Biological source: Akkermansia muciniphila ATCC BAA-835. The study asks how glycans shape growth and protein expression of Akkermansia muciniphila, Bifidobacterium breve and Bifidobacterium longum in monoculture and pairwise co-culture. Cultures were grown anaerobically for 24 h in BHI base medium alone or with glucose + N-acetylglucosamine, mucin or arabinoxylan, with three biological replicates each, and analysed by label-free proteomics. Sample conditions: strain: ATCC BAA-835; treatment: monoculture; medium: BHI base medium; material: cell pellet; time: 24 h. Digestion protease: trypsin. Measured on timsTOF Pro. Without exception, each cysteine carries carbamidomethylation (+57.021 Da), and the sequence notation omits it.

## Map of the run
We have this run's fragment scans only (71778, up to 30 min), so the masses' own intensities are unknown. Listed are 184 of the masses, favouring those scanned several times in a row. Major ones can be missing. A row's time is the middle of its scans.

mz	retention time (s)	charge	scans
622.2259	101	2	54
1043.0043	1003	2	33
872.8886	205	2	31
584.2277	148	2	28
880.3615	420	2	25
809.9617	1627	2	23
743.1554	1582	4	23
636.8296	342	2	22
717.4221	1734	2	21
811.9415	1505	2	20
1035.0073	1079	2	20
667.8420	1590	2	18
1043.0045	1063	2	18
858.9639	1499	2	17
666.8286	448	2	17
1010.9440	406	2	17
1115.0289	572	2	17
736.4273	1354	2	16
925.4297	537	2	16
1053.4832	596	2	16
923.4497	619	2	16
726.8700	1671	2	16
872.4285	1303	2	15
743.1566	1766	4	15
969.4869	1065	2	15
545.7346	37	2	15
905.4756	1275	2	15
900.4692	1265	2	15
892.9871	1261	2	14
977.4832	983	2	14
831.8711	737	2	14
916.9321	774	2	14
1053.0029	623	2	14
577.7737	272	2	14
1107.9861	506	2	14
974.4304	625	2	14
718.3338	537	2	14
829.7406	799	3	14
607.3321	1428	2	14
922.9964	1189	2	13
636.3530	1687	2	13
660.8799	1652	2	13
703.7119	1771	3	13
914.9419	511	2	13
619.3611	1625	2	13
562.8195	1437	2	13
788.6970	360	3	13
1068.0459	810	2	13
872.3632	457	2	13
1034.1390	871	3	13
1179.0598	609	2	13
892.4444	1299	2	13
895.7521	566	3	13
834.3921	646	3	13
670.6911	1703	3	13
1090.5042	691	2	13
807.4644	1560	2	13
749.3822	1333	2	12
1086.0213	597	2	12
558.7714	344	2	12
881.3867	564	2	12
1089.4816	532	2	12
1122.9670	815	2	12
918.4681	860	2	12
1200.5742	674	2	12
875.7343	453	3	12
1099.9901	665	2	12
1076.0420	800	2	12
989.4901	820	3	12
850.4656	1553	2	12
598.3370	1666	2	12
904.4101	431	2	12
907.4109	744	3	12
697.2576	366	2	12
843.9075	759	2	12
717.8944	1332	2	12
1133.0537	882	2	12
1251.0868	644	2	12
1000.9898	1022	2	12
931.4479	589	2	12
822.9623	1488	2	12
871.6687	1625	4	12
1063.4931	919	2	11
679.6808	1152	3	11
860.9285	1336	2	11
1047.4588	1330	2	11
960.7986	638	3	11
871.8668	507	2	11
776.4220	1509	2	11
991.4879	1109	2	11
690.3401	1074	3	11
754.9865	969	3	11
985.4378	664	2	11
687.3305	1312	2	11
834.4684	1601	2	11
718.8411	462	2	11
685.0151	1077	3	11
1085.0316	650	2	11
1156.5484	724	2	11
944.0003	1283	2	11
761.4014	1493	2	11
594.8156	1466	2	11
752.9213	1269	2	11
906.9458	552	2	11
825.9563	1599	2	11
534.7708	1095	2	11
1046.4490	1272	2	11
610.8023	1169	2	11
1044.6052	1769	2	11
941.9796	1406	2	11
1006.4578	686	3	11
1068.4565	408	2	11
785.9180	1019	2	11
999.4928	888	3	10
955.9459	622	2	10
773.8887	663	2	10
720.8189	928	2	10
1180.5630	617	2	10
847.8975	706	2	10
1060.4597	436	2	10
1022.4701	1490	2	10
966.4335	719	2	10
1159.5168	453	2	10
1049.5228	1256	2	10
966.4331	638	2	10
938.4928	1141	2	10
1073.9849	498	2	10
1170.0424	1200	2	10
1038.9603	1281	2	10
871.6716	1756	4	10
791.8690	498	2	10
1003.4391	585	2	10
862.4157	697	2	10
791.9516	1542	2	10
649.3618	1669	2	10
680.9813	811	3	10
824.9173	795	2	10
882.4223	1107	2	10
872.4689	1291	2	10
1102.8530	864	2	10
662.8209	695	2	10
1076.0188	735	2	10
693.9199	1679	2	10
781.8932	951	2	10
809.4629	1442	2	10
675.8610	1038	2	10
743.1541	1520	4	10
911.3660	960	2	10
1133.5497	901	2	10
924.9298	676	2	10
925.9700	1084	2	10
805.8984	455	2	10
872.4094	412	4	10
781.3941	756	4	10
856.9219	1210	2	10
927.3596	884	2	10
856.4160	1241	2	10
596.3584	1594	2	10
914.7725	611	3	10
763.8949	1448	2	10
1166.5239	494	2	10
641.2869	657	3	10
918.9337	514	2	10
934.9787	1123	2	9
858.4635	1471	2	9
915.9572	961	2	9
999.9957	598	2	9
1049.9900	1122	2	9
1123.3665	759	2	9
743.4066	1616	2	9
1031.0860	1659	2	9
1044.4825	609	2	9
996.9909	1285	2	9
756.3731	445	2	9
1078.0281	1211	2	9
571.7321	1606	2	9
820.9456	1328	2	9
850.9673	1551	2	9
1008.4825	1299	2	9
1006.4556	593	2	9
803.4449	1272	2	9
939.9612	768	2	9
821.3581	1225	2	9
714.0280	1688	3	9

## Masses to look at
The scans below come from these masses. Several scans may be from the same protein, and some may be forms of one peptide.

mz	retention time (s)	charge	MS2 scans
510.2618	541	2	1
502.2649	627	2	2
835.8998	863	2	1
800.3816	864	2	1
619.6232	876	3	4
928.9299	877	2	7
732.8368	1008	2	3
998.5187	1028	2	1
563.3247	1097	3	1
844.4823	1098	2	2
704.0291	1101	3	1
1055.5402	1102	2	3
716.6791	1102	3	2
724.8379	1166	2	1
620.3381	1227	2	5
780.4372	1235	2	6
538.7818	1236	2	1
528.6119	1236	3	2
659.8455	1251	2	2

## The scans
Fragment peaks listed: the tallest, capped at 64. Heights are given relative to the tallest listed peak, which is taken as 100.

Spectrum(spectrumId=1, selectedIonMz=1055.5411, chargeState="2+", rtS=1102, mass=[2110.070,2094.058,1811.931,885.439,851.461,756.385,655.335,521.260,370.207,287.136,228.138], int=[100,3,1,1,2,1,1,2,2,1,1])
Peak labels: {"b2": 228.138, "b4": 370.207, "y5": 521.260, "b7": 655.335, "b8": 756.385, "b9-H2O": 851.461, "y8": 885.439, "y17": 1811.931, "precursor": 2110.070}
Assignment: NIAAVDATLENLHQVDTTGK (90%)
Protein: Pyruvate flavodoxin/ferredoxin oxidoreductase domain protein (Amuc_0799, B2UQ98)

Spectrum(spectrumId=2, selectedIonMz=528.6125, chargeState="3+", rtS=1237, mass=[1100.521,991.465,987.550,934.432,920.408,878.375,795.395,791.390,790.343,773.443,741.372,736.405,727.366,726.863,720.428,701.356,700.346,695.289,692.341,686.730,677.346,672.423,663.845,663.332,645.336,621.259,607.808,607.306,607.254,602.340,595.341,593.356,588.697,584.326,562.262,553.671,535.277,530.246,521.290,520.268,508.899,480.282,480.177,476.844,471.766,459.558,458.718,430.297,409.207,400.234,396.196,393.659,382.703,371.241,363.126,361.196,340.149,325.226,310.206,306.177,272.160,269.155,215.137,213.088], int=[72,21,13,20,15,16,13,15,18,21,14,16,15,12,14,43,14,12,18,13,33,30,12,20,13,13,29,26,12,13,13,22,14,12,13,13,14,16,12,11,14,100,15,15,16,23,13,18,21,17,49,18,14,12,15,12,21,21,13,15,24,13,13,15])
Peak labels: {"b3": 272.160, "y4": 480.282, "y11 2+": 607.306, "y11 2+ isotope": 607.808, "y14-H2O 2+": 726.863, "y14-NH3 2+": 727.366, "b8": 791.390, "b10": 991.465, "y10": 1100.521}
Assignment: LASVIPADEAIGYIK and an aluminium ion in place of three protons (+23.958 Da), position not fixed by the fragments (90%)
Protein: Pyruvate flavodoxin/ferredoxin oxidoreductase domain protein (Amuc_0799, B2UQ98)

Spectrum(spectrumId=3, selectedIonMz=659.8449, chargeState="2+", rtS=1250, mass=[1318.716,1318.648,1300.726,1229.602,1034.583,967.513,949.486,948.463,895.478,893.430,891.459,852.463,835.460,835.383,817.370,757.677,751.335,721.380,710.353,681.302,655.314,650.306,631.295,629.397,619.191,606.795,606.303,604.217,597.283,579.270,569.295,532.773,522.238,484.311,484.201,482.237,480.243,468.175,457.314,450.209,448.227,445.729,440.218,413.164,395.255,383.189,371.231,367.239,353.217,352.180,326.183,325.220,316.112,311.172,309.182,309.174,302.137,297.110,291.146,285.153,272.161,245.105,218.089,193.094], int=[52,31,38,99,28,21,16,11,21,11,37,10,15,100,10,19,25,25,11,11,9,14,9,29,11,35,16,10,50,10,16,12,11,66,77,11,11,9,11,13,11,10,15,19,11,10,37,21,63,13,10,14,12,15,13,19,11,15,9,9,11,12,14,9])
Peak labels: {"b3": 272.161, "int. ADE": 316.112, "y3": 352.180, "b4-H2O": 353.217, "b4": 371.231, "int. PADE": 413.164, "int. PADEA": 484.201, "b5": 484.311, "y8-H2O": 817.370, "y8": 835.383, "y9": 948.463, "b10-H2O": 949.486, "b10": 967.513}
Assignment: LASVIPADEAIGY (70%); none of these (30%)
Protein: Pyruvate flavodoxin/ferredoxin oxidoreductase domain protein (Amuc_0799, B2UQ98), if the peptide is right

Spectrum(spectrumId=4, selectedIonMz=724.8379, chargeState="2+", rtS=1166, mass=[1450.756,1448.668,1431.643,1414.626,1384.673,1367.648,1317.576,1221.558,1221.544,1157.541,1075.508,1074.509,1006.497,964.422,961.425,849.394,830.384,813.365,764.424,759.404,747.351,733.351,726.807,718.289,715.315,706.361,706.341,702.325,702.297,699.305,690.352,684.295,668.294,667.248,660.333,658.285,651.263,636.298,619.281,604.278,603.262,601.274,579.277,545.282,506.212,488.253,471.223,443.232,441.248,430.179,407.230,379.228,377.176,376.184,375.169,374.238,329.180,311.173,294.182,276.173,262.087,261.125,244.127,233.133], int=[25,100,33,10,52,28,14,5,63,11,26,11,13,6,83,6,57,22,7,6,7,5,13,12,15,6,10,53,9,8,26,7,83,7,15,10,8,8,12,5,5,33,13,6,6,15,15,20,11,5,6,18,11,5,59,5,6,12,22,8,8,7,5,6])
Peak labels: {"int. M[+15.9949]I-CO": 233.133, "int. M[+15.9949]I": 261.125, "int. NM[+15.9949]": 262.087, "y2": 294.182, "b3-CH4SO": 311.173, "b3": 375.169, "y3": 441.248, "b4-NH3": 471.223, "b4": 488.253, "int. NM[+15.9949]IM": 506.212, "y4": 601.274, "y10-CH4SO 2+": 636.298, "y10 2+": 668.294, "y5": 702.325, "b6": 747.351, "y6-NH3": 813.365, "y6": 830.384, "y7": 961.425, "y8": 1074.509, "y9-CH4SO": 1157.541, "y9": 1221.544, "y10-H2O": 1317.576, "precursor": 1448.668}
Assignment: INM[+15.9949]IMQTCFFK (99%)
Protein: Pyruvate flavodoxin/ferredoxin oxidoreductase domain protein (Amuc_0799, B2UQ98)

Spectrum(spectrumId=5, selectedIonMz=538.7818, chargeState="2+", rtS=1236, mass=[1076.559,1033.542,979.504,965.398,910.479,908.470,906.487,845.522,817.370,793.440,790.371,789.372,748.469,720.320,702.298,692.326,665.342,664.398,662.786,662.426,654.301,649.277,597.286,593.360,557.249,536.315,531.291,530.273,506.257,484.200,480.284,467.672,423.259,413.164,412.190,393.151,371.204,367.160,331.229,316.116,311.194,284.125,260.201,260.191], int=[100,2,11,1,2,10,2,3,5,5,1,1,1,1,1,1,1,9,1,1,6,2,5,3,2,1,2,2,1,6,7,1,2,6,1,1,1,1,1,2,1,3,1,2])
Against scan 2, the neutral mass is about 507.27 Da lighter. The peaks in common include that scan's y4. Shifted by that mass: scan 2's b8 to 284.125 (b3 here), b10 to 484.200 (b5 here).
Peak labels: {"y2": 260.201, "b3": 284.125, "b4": 413.164, "y3": 423.259, "y4": 480.284, "b5": 484.200, "precursor-NH3 2+": 530.273, "y5": 593.360, "b6": 597.286, "b7": 654.301, "y6": 664.398, "a8": 789.372, "y7": 793.440, "b8": 817.370, "y8": 908.470, "y9": 979.504, "precursor": 1076.559}
Assignment: PADEAIGYIK (99%)
Protein: Pyruvate flavodoxin/ferredoxin oxidoreductase domain protein (Amuc_0799, B2UQ98)

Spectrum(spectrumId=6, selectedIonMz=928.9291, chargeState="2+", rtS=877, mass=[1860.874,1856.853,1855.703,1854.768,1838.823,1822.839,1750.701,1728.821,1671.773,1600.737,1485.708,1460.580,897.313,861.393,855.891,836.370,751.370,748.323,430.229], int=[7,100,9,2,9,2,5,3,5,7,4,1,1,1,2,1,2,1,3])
Peak labels: {"y4": 430.229, "b8": 748.323, "y7": 751.370, "y14": 1485.708, "y15": 1600.737, "y16": 1671.773, "precursor": 1856.853}
Assignment: NAAN[+0.9840]GATFLMNSPHPADK (90%)
Protein: Pyruvate flavodoxin/ferredoxin oxidoreductase domain protein (Amuc_0799, B2UQ98)

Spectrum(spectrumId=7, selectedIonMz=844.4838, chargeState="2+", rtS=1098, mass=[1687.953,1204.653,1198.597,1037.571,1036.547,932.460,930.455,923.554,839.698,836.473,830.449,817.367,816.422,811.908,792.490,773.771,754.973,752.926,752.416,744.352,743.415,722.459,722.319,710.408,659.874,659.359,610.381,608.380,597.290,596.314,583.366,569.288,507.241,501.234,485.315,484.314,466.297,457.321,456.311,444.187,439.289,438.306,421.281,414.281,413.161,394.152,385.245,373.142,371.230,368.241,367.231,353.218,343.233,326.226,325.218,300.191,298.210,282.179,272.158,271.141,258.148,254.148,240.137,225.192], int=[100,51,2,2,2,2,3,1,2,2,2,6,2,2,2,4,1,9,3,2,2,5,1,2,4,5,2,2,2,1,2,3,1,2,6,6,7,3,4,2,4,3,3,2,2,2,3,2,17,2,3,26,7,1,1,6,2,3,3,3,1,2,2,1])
Against scan 2, the neutral mass is about 104.14 Da heavier. Recurring here: scan 2's b3. Moved by the same mass, divided by the ion's charge: that scan's y10 to 1204.653 (y11 here), y11 2+ to 659.359 (y12 2+ here).
Peak labels: {"b3-H2O": 254.148, "b3": 272.158, "int. IPA": 282.179, "int. SVI": 300.191, "a4": 343.233, "b4-H2O": 353.218, "b4": 371.230, "int. PADE": 413.161, "a5": 456.311, "b5-H2O": 466.297, "b5": 484.314, "y5": 608.380, "y12 2+": 659.359, "y14-H2O 2+": 743.415, "y14 2+": 752.416, "y7": 792.490, "y9": 1036.547, "y11": 1204.653, "precursor": 1687.953}
Assignment: LASVIPADEAIGYIKK (90%)
Protein: Pyruvate flavodoxin/ferredoxin oxidoreductase domain protein (Amuc_0799, B2UQ98)

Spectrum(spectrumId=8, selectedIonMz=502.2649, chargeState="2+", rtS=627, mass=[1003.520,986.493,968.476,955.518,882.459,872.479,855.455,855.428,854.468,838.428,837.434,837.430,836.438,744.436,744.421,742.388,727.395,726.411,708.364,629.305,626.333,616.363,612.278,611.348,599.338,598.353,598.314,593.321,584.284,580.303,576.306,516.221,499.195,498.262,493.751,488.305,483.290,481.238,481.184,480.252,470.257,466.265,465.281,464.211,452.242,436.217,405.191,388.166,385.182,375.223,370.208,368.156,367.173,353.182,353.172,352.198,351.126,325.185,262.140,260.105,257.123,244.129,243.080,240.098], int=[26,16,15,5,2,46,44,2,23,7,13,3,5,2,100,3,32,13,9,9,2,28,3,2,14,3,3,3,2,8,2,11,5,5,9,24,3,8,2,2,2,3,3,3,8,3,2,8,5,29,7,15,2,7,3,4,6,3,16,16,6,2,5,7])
Peak labels: {"b2-NH3": 243.080, "y2-H2O": 244.129, "int. QQ": 257.123, "b2": 260.105, "y2": 262.140, "int. QQI": 370.208, "y3": 375.223, "int. QQQ": 385.182, "b3": 388.166, "int. QILD": 470.257, "int. QQIL": 483.290, "y4": 488.305, "precursor-NH3 2+": 493.751, "int. QQQI": 498.262, "b4-NH3": 499.195, "b4": 516.221, "y5-H2O": 598.353, "y5-NH3": 599.338, "b5-NH3": 612.278, "y5": 616.363, "b5": 629.305, "y6-H2O": 726.411, "y6-NH3": 727.395, "b6": 742.388, "y6": 744.421, "y7-H2O": 854.468, "y7-NH3": 855.455, "y7": 872.479, "precursor": 1003.520}
Assignment: MQQQILDK (99%)
Protein: Pyruvate flavodoxin/ferredoxin oxidoreductase domain protein (Amuc_0799, B2UQ98)

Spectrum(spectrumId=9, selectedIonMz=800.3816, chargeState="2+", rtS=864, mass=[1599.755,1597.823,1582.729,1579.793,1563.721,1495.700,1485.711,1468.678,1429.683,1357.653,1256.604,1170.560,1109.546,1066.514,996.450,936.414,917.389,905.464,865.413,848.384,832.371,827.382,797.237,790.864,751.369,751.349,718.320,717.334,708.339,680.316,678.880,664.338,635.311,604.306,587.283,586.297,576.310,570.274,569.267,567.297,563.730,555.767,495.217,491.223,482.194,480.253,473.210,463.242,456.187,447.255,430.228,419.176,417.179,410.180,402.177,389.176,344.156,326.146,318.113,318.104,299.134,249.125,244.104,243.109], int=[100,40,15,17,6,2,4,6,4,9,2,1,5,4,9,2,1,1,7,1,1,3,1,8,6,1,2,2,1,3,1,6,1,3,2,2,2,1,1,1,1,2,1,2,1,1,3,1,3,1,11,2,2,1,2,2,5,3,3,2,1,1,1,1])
Relative to scan 6, the neutral mass is about 257.09 Da lighter. The peaks in common include scan 6's y4, y7 and y14. Shifted by that mass: scan 6's b8 to 491.223 (b5 here).
Peak labels: {"b3": 243.109, "int. NSP": 299.134, "b4-H2O": 326.146, "b4": 344.156, "y4": 430.228, "b5-H2O": 473.210, "b5": 491.223, "a6": 576.310, "b6-H2O": 586.297, "b6-NH3": 587.283, "b6": 604.306, "y6": 664.338, "b7-H2O": 717.334, "b7-NH3": 718.320, "y7": 751.369, "y8-NH3": 848.384, "y8": 865.413, "b9": 936.414, "y9": 996.450, "y10": 1109.546, "y11": 1256.604, "y12": 1357.653, "y14-NH3": 1468.678, "y14": 1485.711, "precursor": 1599.755}
Assignment: NGATFLMNSPHPADK (99%)
Protein: Pyruvate flavodoxin/ferredoxin oxidoreductase domain protein (Amuc_0799, B2UQ98)

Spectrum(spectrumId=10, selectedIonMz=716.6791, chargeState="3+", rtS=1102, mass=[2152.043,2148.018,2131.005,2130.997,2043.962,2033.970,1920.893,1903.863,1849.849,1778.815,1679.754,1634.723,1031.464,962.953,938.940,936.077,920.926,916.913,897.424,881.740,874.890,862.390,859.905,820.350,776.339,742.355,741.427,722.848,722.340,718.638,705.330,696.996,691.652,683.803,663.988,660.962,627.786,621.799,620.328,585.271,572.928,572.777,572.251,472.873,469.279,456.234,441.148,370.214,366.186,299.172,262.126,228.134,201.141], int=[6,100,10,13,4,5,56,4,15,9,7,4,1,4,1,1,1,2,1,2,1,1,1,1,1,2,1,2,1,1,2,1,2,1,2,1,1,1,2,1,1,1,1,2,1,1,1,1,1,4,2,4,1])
Peak labels: {"b2": 228.134, "b3": 299.172, "y7-NH3 2+": 366.186, "b4": 370.214, "b5": 469.279, "y6": 620.328, "y17-NH3 2+": 916.913, "y15": 1679.754, "y16": 1778.815, "y17": 1849.849, "y18-NH3": 1903.863, "y18": 1920.893, "y19": 2033.970, "precursor": 2148.018}
Assignment: NIAAVDATLENLHQVDTTGK + a calcium ion in place of two protons (+37.947 Da) (site open) (40%); none of these (60%)
Protein: Pyruvate flavodoxin/ferredoxin oxidoreductase domain protein (Amuc_0799, B2UQ98), if the peptide is right

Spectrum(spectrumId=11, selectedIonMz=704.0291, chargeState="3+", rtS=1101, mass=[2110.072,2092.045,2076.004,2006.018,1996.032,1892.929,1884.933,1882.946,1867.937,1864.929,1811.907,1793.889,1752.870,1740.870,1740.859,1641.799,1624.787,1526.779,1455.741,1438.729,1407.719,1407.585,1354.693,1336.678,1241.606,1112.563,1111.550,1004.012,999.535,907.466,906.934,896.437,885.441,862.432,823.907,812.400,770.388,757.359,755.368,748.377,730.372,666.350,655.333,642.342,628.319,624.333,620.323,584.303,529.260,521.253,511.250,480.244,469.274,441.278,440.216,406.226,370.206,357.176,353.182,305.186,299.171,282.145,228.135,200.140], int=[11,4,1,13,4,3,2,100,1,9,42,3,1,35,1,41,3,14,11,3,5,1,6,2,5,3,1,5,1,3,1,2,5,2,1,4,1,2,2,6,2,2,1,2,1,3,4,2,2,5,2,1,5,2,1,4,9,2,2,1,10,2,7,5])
The same neutral mass as scan 1, in a different charge state and at about the same time. Shared peaks include that scan's b2, b4, b7, y5, y8 and y17.
Peak labels: {"a2": 200.140, "b2": 228.135, "b3-NH3": 282.145, "b3": 299.171, "y3": 305.186, "b4-NH3": 353.182, "int. LEN": 357.176, "b4": 370.206, "y4": 406.226, "a5": 441.278, "b5": 469.274, "y5": 521.253, "b6": 584.303, "y6": 620.323, "y18 3+": 628.319, "b7": 655.333, "y7-H2O": 730.372, "y7": 748.377, "y15-H2O 2+": 812.400, "y16-NH3 2+": 862.432, "y8": 885.441, "b11": 1112.563, "y11": 1241.606, "y12-H2O": 1336.678, "y12": 1354.693, "y13-NH3": 1438.729, "y13": 1455.741, "y14": 1526.779, "y15-NH3": 1624.787, "y15": 1641.799, "y16": 1740.870, "y17-H2O": 1793.889, "y17": 1811.907, "y18-H2O": 1864.929, "y18": 1882.946, "y19": 1996.032, "precursor": 2110.072}
Assignment: NIAAVDATLENLHQVDTTGK (99%)
Protein: Pyruvate flavodoxin/ferredoxin oxidoreductase domain protein (Amuc_0799, B2UQ98)

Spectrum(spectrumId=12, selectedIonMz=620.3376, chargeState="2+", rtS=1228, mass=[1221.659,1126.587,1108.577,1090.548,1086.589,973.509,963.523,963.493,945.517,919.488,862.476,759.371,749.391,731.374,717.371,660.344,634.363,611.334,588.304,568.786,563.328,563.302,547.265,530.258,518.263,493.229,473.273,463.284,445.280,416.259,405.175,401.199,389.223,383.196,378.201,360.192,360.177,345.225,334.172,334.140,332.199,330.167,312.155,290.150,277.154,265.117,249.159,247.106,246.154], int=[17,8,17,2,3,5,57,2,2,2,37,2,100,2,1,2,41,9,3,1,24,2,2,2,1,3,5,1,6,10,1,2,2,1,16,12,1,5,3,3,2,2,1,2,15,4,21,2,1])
Peak labels: {"y2": 246.154, "int. YT-H2O": 247.106, "a2": 249.159, "int. YT": 265.117, "b2": 277.154, "int. AFA": 290.150, "int. TID-H2O": 312.155, "int. TID": 330.167, "int. DAF": 334.140, "y3": 345.225, "b3-H2O": 360.192, "b3": 378.201, "int. TIDA": 401.199, "int. DAFA": 405.175, "y4": 416.259, "b4-H2O": 473.273, "int. YTID": 493.229, "y5": 563.328, "b5-H2O": 588.304, "precursor-H2O 2+": 611.334, "y6": 634.363, "y7-H2O": 731.374, "y7": 749.391, "y8": 862.476, "y9-H2O": 945.517, "y9": 963.523, "y10-H2O": 1108.577, "y10": 1126.587}
Assignment: LYTIDAFAVAR (99%)
Protein: Pyruvate flavodoxin/ferredoxin oxidoreductase domain protein (Amuc_0799, B2UQ98)

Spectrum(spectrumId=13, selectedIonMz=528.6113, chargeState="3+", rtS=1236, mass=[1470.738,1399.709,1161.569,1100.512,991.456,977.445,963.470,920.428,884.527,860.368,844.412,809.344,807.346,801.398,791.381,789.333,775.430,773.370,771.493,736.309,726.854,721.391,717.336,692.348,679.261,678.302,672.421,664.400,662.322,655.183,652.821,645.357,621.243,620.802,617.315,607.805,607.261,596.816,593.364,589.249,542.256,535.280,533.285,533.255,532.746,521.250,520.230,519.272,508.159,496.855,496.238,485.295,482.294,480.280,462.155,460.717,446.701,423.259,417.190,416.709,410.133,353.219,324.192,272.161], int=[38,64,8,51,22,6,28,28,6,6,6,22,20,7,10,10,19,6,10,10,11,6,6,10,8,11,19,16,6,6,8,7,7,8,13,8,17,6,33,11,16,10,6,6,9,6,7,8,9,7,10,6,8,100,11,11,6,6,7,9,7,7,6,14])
The same precursor as scan 2 and at about the same time. A modification may sit on another residue here, which would move the fragments between the two sites. Recurring here: scan 2's b3, b10, y4 and y10.
Peak labels: {"b3": 272.161, "y6-NH3 2+": 324.192, "b4-H2O": 353.219, "y3": 423.259, "y4": 480.280, "int. PADE[+23.9581]A": 508.159, "y5": 593.364, "int. PADE[+23.9581]AI": 621.243, "y6": 664.400, "b9": 920.428, "a10": 963.470, "b10": 991.456, "y10": 1100.512, "b12": 1161.569, "y13": 1399.709, "y14": 1470.738}
Assignment: LASVIPADEAIGYIK + an aluminium ion in place of three protons (+23.958 Da) (site open) (90%)
Protein: Pyruvate flavodoxin/ferredoxin oxidoreductase domain protein (Amuc_0799, B2UQ98)

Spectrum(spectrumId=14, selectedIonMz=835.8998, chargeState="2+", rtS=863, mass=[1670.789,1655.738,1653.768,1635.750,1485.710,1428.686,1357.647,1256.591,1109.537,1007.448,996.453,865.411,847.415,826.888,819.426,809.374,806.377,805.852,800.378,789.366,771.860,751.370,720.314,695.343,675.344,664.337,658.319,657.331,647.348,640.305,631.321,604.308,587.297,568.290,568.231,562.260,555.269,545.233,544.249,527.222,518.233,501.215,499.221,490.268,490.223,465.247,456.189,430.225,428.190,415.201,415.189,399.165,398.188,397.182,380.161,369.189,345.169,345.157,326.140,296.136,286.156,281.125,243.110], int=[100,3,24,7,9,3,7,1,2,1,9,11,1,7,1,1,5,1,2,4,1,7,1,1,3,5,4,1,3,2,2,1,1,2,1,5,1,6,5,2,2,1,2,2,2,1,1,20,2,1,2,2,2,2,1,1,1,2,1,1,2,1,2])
Against scan 9, the neutral mass is about 71.04 Da heavier. The peaks in common include scan 9's y6, y7, y8, y9, y10, y11, y12 and y14. Shifted by that mass: scan 9's b4 to 415.189 (b5 here), b5 to 562.260 (b6 here), b6 to 675.344 (b7 here), b9 to 1007.448 (b10 here).
Peak labels: {"b3": 243.110, "b4-H2O": 296.136, "b5-H2O": 397.182, "b5": 415.189, "y4": 430.225, "y9-NH3 2+": 490.223, "int. PHPAD": 518.233, "b6-H2O": 544.249, "b6-NH3": 545.233, "y10 2+": 555.269, "b6": 562.260, "a7": 647.348, "b7-H2O": 657.331, "b7-NH3": 658.319, "y6": 664.337, "b7": 675.344, "y7": 751.370, "b8-NH3": 789.366, "y15 2+": 800.378, "b8": 806.377, "precursor-H2O 2+": 826.888, "y8-H2O": 847.415, "y8": 865.411, "y9": 996.453, "b10": 1007.448, "y10": 1109.537, "y11": 1256.591, "y12": 1357.647, "y13": 1428.686, "y14": 1485.710, "precursor": 1670.789}
Assignment: ANGATFLMNSPHPADK (99%)
Protein: Pyruvate flavodoxin/ferredoxin oxidoreductase domain protein (Amuc_0799, B2UQ98)

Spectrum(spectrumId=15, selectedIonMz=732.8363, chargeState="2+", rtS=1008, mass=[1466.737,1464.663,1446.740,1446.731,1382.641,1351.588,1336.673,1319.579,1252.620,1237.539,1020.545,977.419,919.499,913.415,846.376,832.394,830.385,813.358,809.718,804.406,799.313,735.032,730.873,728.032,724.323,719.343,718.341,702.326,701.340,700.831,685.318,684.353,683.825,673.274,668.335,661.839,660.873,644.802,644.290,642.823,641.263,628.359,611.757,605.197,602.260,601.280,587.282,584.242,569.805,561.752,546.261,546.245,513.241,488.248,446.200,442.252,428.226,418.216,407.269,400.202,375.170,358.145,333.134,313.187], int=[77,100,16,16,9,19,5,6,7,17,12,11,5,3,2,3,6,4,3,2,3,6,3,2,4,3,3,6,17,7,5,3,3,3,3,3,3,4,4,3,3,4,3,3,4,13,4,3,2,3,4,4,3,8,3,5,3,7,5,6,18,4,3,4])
Relative to scan 4, the neutral mass is about 16.00 Da heavier. Recurring here: scan 4's b3, b4, y4, y5 and y6. Shifted by that mass: that scan's y7 to 977.419, y9 to 1237.539.
Peak labels: {"b3-NH3": 358.145, "b3": 375.170, "b4": 488.248, "y4": 601.280, "y5": 702.326, "precursor-NH3 2+": 724.323, "y6-NH3": 813.358, "y6": 830.385, "b7-H2O": 846.376, "y7": 977.419, "y9": 1237.539, "y10": 1351.588, "precursor": 1464.663}
Assignment: INM[+15.9949]IM[+15.9949]QTCFFK (99%)
Protein: Pyruvate flavodoxin/ferredoxin oxidoreductase domain protein (Amuc_0799, B2UQ98)

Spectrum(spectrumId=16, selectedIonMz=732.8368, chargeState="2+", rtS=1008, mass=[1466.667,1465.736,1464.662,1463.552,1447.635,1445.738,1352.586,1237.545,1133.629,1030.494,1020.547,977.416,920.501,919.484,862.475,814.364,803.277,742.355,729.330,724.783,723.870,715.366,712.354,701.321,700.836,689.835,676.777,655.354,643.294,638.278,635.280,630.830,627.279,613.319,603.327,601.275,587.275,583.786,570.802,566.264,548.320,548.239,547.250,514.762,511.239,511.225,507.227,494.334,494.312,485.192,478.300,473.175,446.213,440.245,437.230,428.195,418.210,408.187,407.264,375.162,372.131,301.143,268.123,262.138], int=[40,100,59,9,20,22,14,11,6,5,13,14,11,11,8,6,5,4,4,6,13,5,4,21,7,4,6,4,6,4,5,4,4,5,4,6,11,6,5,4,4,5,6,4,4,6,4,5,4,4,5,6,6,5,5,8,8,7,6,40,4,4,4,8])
The same precursor as scan 15 and at about the same time. Recurring here: that scan's y4, y7 and y9.
Peak labels: {"y4": 601.275, "b5": 635.280, "precursor-CH4SO 2+": 700.836, "y7": 977.416, "y9": 1237.545, "precursor": 1464.662}
Assignment: INM[+15.9949]IM[+15.9949]QTCFFK (90%)
Protein: Pyruvate flavodoxin/ferredoxin oxidoreductase domain protein (Amuc_0799, B2UQ98)

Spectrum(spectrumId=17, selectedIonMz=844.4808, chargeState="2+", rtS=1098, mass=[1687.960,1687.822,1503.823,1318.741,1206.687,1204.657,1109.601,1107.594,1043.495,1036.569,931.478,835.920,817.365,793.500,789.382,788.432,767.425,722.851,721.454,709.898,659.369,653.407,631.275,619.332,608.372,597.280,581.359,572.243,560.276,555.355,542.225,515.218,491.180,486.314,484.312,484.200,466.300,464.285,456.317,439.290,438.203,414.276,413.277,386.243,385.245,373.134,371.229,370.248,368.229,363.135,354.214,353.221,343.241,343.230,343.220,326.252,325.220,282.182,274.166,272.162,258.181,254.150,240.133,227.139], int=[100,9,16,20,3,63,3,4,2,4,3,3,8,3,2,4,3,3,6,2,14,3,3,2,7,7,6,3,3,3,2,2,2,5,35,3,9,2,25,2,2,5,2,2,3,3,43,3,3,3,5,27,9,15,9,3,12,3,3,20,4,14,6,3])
The same precursor as scan 7 and at about the same time. Shared peaks include scan 7's b3, b4, b5, y5, y9, y11 and y12 2+.
Peak labels: {"b3-H2O": 254.150, "y2-NH3": 258.181, "b3": 272.162, "int. IPA": 282.182, "a4": 343.230, "b4-H2O": 353.221, "b4": 371.229, "a5": 456.317, "b5-H2O": 466.300, "int. PADEA": 484.200, "b5": 484.312, "b6": 581.359, "int. PADEAI": 597.280, "y5": 608.372, "y12 2+": 659.369, "y6": 721.454, "b8": 767.425, "y9": 1036.569, "y10": 1107.594, "y11": 1204.657, "y14": 1503.823, "precursor": 1687.960}
Assignment: LASVIPADEAIGYIKK (99%)
Protein: Pyruvate flavodoxin/ferredoxin oxidoreductase domain protein (Amuc_0799, B2UQ98)

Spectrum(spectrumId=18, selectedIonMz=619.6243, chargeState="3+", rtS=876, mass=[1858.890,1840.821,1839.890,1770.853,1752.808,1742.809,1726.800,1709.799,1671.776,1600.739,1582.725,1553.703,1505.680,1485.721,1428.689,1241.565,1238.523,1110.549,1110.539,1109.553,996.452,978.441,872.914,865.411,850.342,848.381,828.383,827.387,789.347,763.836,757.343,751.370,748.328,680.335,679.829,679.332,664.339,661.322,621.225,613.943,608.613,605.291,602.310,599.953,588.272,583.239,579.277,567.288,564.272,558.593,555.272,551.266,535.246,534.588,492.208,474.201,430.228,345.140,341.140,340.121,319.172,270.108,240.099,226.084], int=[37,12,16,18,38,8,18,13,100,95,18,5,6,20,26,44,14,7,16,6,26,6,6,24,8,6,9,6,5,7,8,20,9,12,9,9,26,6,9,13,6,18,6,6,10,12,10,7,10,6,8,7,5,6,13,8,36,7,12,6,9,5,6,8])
The same neutral mass as scan 6, in a different charge state and at about the same time. Recurring here: scan 6's b8, y4, y7, y14, y15 and y16.
Peak labels: {"b3-NH3": 240.099, "int. N[+0.9840]GAT": 345.140, "y4": 430.228, "y10 2+": 555.272, "y5": 567.288, "b7-H2O": 583.239, "precursor-NH3 3+": 613.943, "y6": 664.339, "y12 2+": 679.332, "y12 2+ isotope": 679.829, "y12 2+ 2nd isotope": 680.335, "b8": 748.328, "y7": 751.370, "y16-H2O 2+": 827.387, "y8-NH3": 848.381, "y8": 865.411, "y9-H2O": 978.441, "y9": 996.452, "y13": 1428.689, "y14": 1485.721, "y15-H2O": 1582.725, "y15": 1600.739, "y16": 1671.776, "y17": 1742.809}
Assignment: NAAN[+0.9840]GATFLMNSPHPADK (65%); N[+0.9840]AANGATFLMNSPHPADK (25%)
Protein: Pyruvate flavodoxin/ferredoxin oxidoreductase domain protein (Amuc_0799, B2UQ98)

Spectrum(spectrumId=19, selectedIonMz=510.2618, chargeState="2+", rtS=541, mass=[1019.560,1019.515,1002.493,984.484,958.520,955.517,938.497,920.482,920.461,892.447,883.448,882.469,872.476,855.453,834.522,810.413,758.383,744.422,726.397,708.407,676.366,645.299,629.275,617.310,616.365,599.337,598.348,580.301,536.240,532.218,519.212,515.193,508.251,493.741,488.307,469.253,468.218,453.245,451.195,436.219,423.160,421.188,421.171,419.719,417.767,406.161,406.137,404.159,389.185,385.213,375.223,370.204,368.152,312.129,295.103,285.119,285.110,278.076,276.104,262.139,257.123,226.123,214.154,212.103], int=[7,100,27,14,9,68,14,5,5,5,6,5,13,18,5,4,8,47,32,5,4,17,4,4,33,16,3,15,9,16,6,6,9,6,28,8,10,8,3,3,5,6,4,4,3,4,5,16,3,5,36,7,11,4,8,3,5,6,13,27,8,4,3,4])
Relative to scan 8, this peptide measures about 15.99 Da heavier. Shared peaks include that scan's y2, y3, y4, y5, y6 and y7. Moved by the same mass: that scan's b2 to 276.104, b3 to 404.159, b4 to 532.218, b5 to 645.299, b6 to 758.383.
Peak labels: {"b2-CH4SO": 212.103, "y2": 262.139, "b2": 276.104, "int. QQI": 370.204, "y3": 375.223, "b3": 404.159, "b4-CH4SO": 468.218, "y4": 488.307, "b4-NH3": 515.193, "b4": 532.218, "y5-H2O": 598.348, "y5-NH3": 599.337, "y5": 616.365, "a5": 617.310, "b5": 645.299, "y6": 744.422, "b6": 758.383, "y7-NH3": 855.453, "y7": 872.476, "precursor": 1019.515}
Assignment: M[+15.9949]QQQILDK (99%)
Protein: Pyruvate flavodoxin/ferredoxin oxidoreductase domain protein (Amuc_0799, B2UQ98)

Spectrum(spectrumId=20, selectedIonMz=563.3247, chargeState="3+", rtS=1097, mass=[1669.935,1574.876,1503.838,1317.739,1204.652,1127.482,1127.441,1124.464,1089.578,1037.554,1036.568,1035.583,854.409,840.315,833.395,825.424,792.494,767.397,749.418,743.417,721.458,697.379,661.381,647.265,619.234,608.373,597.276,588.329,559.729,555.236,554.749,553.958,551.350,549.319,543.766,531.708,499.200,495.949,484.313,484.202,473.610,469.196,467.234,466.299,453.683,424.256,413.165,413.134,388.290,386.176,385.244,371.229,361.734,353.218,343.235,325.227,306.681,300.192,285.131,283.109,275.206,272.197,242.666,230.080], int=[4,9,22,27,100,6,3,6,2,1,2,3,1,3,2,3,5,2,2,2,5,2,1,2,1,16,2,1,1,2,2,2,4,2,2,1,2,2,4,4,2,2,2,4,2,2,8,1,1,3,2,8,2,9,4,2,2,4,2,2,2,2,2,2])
Same neutral mass as scan 7, in a different charge state and at about the same time. Recurring here: scan 7's b4, b5, y5, y7, y9 and y11.
Peak labels: {"y2": 275.206, "int. SVI": 300.192, "a4": 343.235, "b4-H2O": 353.218, "b4": 371.229, "y3": 388.290, "int. PADE": 413.165, "b5-H2O": 466.299, "int. PADEA": 484.202, "b5": 484.313, "y4": 551.350, "y5": 608.373, "y6": 721.458, "y14-H2O 2+": 743.417, "b8-H2O": 749.418, "y7": 792.494, "y9": 1036.568, "y10-H2O": 1089.578, "y11": 1204.652, "y12": 1317.739, "y14": 1503.838, "y15": 1574.876}
Assignment: LASVIPADEAIGYIKK (99%)
Protein: Pyruvate flavodoxin/ferredoxin oxidoreductase domain protein (Amuc_0799, B2UQ98)

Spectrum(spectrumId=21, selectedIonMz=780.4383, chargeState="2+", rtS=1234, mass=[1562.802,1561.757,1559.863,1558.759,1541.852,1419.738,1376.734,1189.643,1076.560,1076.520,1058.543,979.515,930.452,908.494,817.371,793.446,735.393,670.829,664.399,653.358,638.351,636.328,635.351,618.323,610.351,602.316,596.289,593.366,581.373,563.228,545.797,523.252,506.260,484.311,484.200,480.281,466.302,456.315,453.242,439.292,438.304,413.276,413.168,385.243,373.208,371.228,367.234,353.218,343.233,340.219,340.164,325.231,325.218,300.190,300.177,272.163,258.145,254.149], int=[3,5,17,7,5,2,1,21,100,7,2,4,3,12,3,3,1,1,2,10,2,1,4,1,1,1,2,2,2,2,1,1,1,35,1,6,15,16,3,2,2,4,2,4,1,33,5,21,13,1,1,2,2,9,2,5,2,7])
Relative to scan 13, the neutral mass is about 23.95 Da lighter. Recurring here: that scan's b3, y4, y5 and y6. Shifted by that mass: scan 13's y10 to 1076.560.
Peak labels: {"b3-H2O": 254.149, "int. ASV": 258.145, "b3": 272.163, "int. SVI": 300.190, "a4": 343.233, "b4-H2O": 353.218, "b4": 371.228, "int. PADE": 413.168, "a5": 456.315, "b5-H2O": 466.302, "y4": 480.281, "int. PADEA": 484.200, "b5": 484.311, "b6": 581.373, "y5": 593.366, "y6": 664.399, "y7": 793.446, "y9": 979.515, "y10-H2O": 1058.543, "y10": 1076.560, "y11": 1189.643, "precursor": 1559.863}
Assignment: LASVIPADEAIGYIK (99%)
Protein: Pyruvate flavodoxin/ferredoxin oxidoreductase domain protein (Amuc_0799, B2UQ98)

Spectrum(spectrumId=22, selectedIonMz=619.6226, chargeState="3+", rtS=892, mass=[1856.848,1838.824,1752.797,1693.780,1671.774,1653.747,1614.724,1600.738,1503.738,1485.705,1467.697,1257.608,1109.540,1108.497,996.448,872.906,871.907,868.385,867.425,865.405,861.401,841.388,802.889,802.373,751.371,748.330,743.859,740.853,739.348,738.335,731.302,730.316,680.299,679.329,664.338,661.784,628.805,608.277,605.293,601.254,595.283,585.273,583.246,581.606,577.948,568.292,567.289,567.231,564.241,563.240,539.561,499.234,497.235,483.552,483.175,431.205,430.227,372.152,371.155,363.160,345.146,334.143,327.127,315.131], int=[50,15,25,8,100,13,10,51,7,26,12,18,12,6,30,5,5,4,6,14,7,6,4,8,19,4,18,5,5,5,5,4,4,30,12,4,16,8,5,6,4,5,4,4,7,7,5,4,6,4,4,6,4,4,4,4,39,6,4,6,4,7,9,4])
Same neutral mass as scan 6, in a different charge state and at about the same time. The peaks in common include that scan's b8, y4, y7, y14, y15 and y16.
Peak labels: {"int. AAN[+0.9840]G": 315.131, "b4": 372.152, "y4": 430.227, "b6-NH3": 483.175, "y5": 567.289, "y17 3+": 581.606, "b7-H2O": 583.246, "b7": 601.254, "y11 2+": 628.805, "y6": 664.338, "y12 2+": 679.329, "b8-H2O": 730.316, "b8-NH3": 731.302, "b8": 748.330, "y7": 751.371, "b9": 861.401, "y8": 865.405, "y17 2+": 871.907, "y9": 996.448, "y10": 1109.540, "y14-H2O": 1467.697, "y14": 1485.705, "y15": 1600.738, "y16-H2O": 1653.747, "y16": 1671.774, "precursor": 1856.848}
Assignment: NAAN[+0.9840]GATFLMNSPHPADK (90%)
Protein: Pyruvate flavodoxin/ferredoxin oxidoreductase domain protein (Amuc_0799, B2UQ98)

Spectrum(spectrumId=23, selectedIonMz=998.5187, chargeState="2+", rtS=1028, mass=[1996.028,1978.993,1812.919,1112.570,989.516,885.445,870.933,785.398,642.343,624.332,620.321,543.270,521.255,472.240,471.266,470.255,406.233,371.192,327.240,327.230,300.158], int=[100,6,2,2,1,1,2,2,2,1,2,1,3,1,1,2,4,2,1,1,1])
Relative to scan 11, the neutral mass is about 114.04 Da lighter. The peaks in common include scan 11's y4, y5, y6 and y8. Moved by the same mass: that scan's b6 to 470.255 (b5 here).
Peak labels: {"y4": 406.233, "b5": 470.255, "y5": 521.255, "y6": 620.321, "b7-H2O": 624.332, "b7": 642.343, "y16 2+": 870.933, "y8": 885.445, "precursor-H2O 2+": 989.516, "y10": 1112.570, "precursor": 1996.028}
Assignment: IAAVDATLENLHQVDTTGK (90%)
Protein: Pyruvate flavodoxin/ferredoxin oxidoreductase domain protein (Amuc_0799, B2UQ98)

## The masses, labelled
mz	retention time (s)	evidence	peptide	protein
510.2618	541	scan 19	M[+15.9949]QQQILDK	Pyruvate flavodoxin/ferredoxin oxidoreductase domain protein (B2UQ98)
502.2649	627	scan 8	MQQQILDK	Pyruvate flavodoxin/ferredoxin oxidoreductase domain protein (B2UQ98)
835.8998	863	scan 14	ANGATFLMNSPHPADK	Pyruvate flavodoxin/ferredoxin oxidoreductase domain protein (B2UQ98)
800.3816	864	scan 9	NGATFLMNSPHPADK	Pyruvate flavodoxin/ferredoxin oxidoreductase domain protein (B2UQ98)
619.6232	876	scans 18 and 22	NAAN[+0.9840]GATFLMNSPHPADK	Pyruvate flavodoxin/ferredoxin oxidoreductase domain protein (B2UQ98)
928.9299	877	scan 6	NAAN[+0.9840]GATFLMNSPHPADK	Pyruvate flavodoxin/ferredoxin oxidoreductase domain protein (B2UQ98)
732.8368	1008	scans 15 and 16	INM[+15.9949]IM[+15.9949]QTCFFK	Pyruvate flavodoxin/ferredoxin oxidoreductase domain protein (B2UQ98)
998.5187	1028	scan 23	IAAVDATLENLHQVDTTGK	Pyruvate flavodoxin/ferredoxin oxidoreductase domain protein (B2UQ98)
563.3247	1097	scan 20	LASVIPADEAIGYIKK	Pyruvate flavodoxin/ferredoxin oxidoreductase domain protein (B2UQ98)
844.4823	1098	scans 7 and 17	LASVIPADEAIGYIKK	Pyruvate flavodoxin/ferredoxin oxidoreductase domain protein (B2UQ98)
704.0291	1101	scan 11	NIAAVDATLENLHQVDTTGK	Pyruvate flavodoxin/ferredoxin oxidoreductase domain protein (B2UQ98)
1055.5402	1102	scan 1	NIAAVDATLENLHQVDTTGK	Pyruvate flavodoxin/ferredoxin oxidoreductase domain protein (B2UQ98)
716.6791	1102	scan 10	NIAAVDATLENLHQVDTTGK and a calcium ion in place of two protons (+37.947 Da), position not fixed by the fragments (only a guess)	Pyruvate flavodoxin/ferredoxin oxidoreductase domain protein (B2UQ98), if the peptide is right
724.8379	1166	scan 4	INM[+15.9949]IMQTCFFK	Pyruvate flavodoxin/ferredoxin oxidoreductase domain protein (B2UQ98)
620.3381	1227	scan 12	LYTIDAFAVAR	Pyruvate flavodoxin/ferredoxin oxidoreductase domain protein (B2UQ98)
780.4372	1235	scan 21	LASVIPADEAIGYIK	Pyruvate flavodoxin/ferredoxin oxidoreductase domain protein (B2UQ98)
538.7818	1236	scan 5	PADEAIGYIK	Pyruvate flavodoxin/ferredoxin oxidoreductase domain protein (B2UQ98)
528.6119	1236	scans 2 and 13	LASVIPADEAIGYIK with an aluminium ion in place of three protons (+23.958 Da) (unlocalised)	Pyruvate flavodoxin/ferredoxin oxidoreductase domain protein (B2UQ98)
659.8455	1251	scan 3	LASVIPADEAIGY (uncertain)	Pyruvate flavodoxin/ferredoxin oxidoreductase domain protein (B2UQ98), if the peptide is right

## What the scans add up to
- Scans 1, 2, 4, 5, 6, 7, 8, 9, 11, 12, 13, 14, 15, 16, 17, 18, 19, 20, 21, 22 and 23: 11 peptides of Pyruvate flavodoxin/ferredoxin oxidoreductase domain protein (Amuc_0799, B2UQ98). These scans cover residues 516-533, 542-549, 553-563, 571-597 and 614-633 of its 1192 residues. Scans 3 and 10 may belong here too.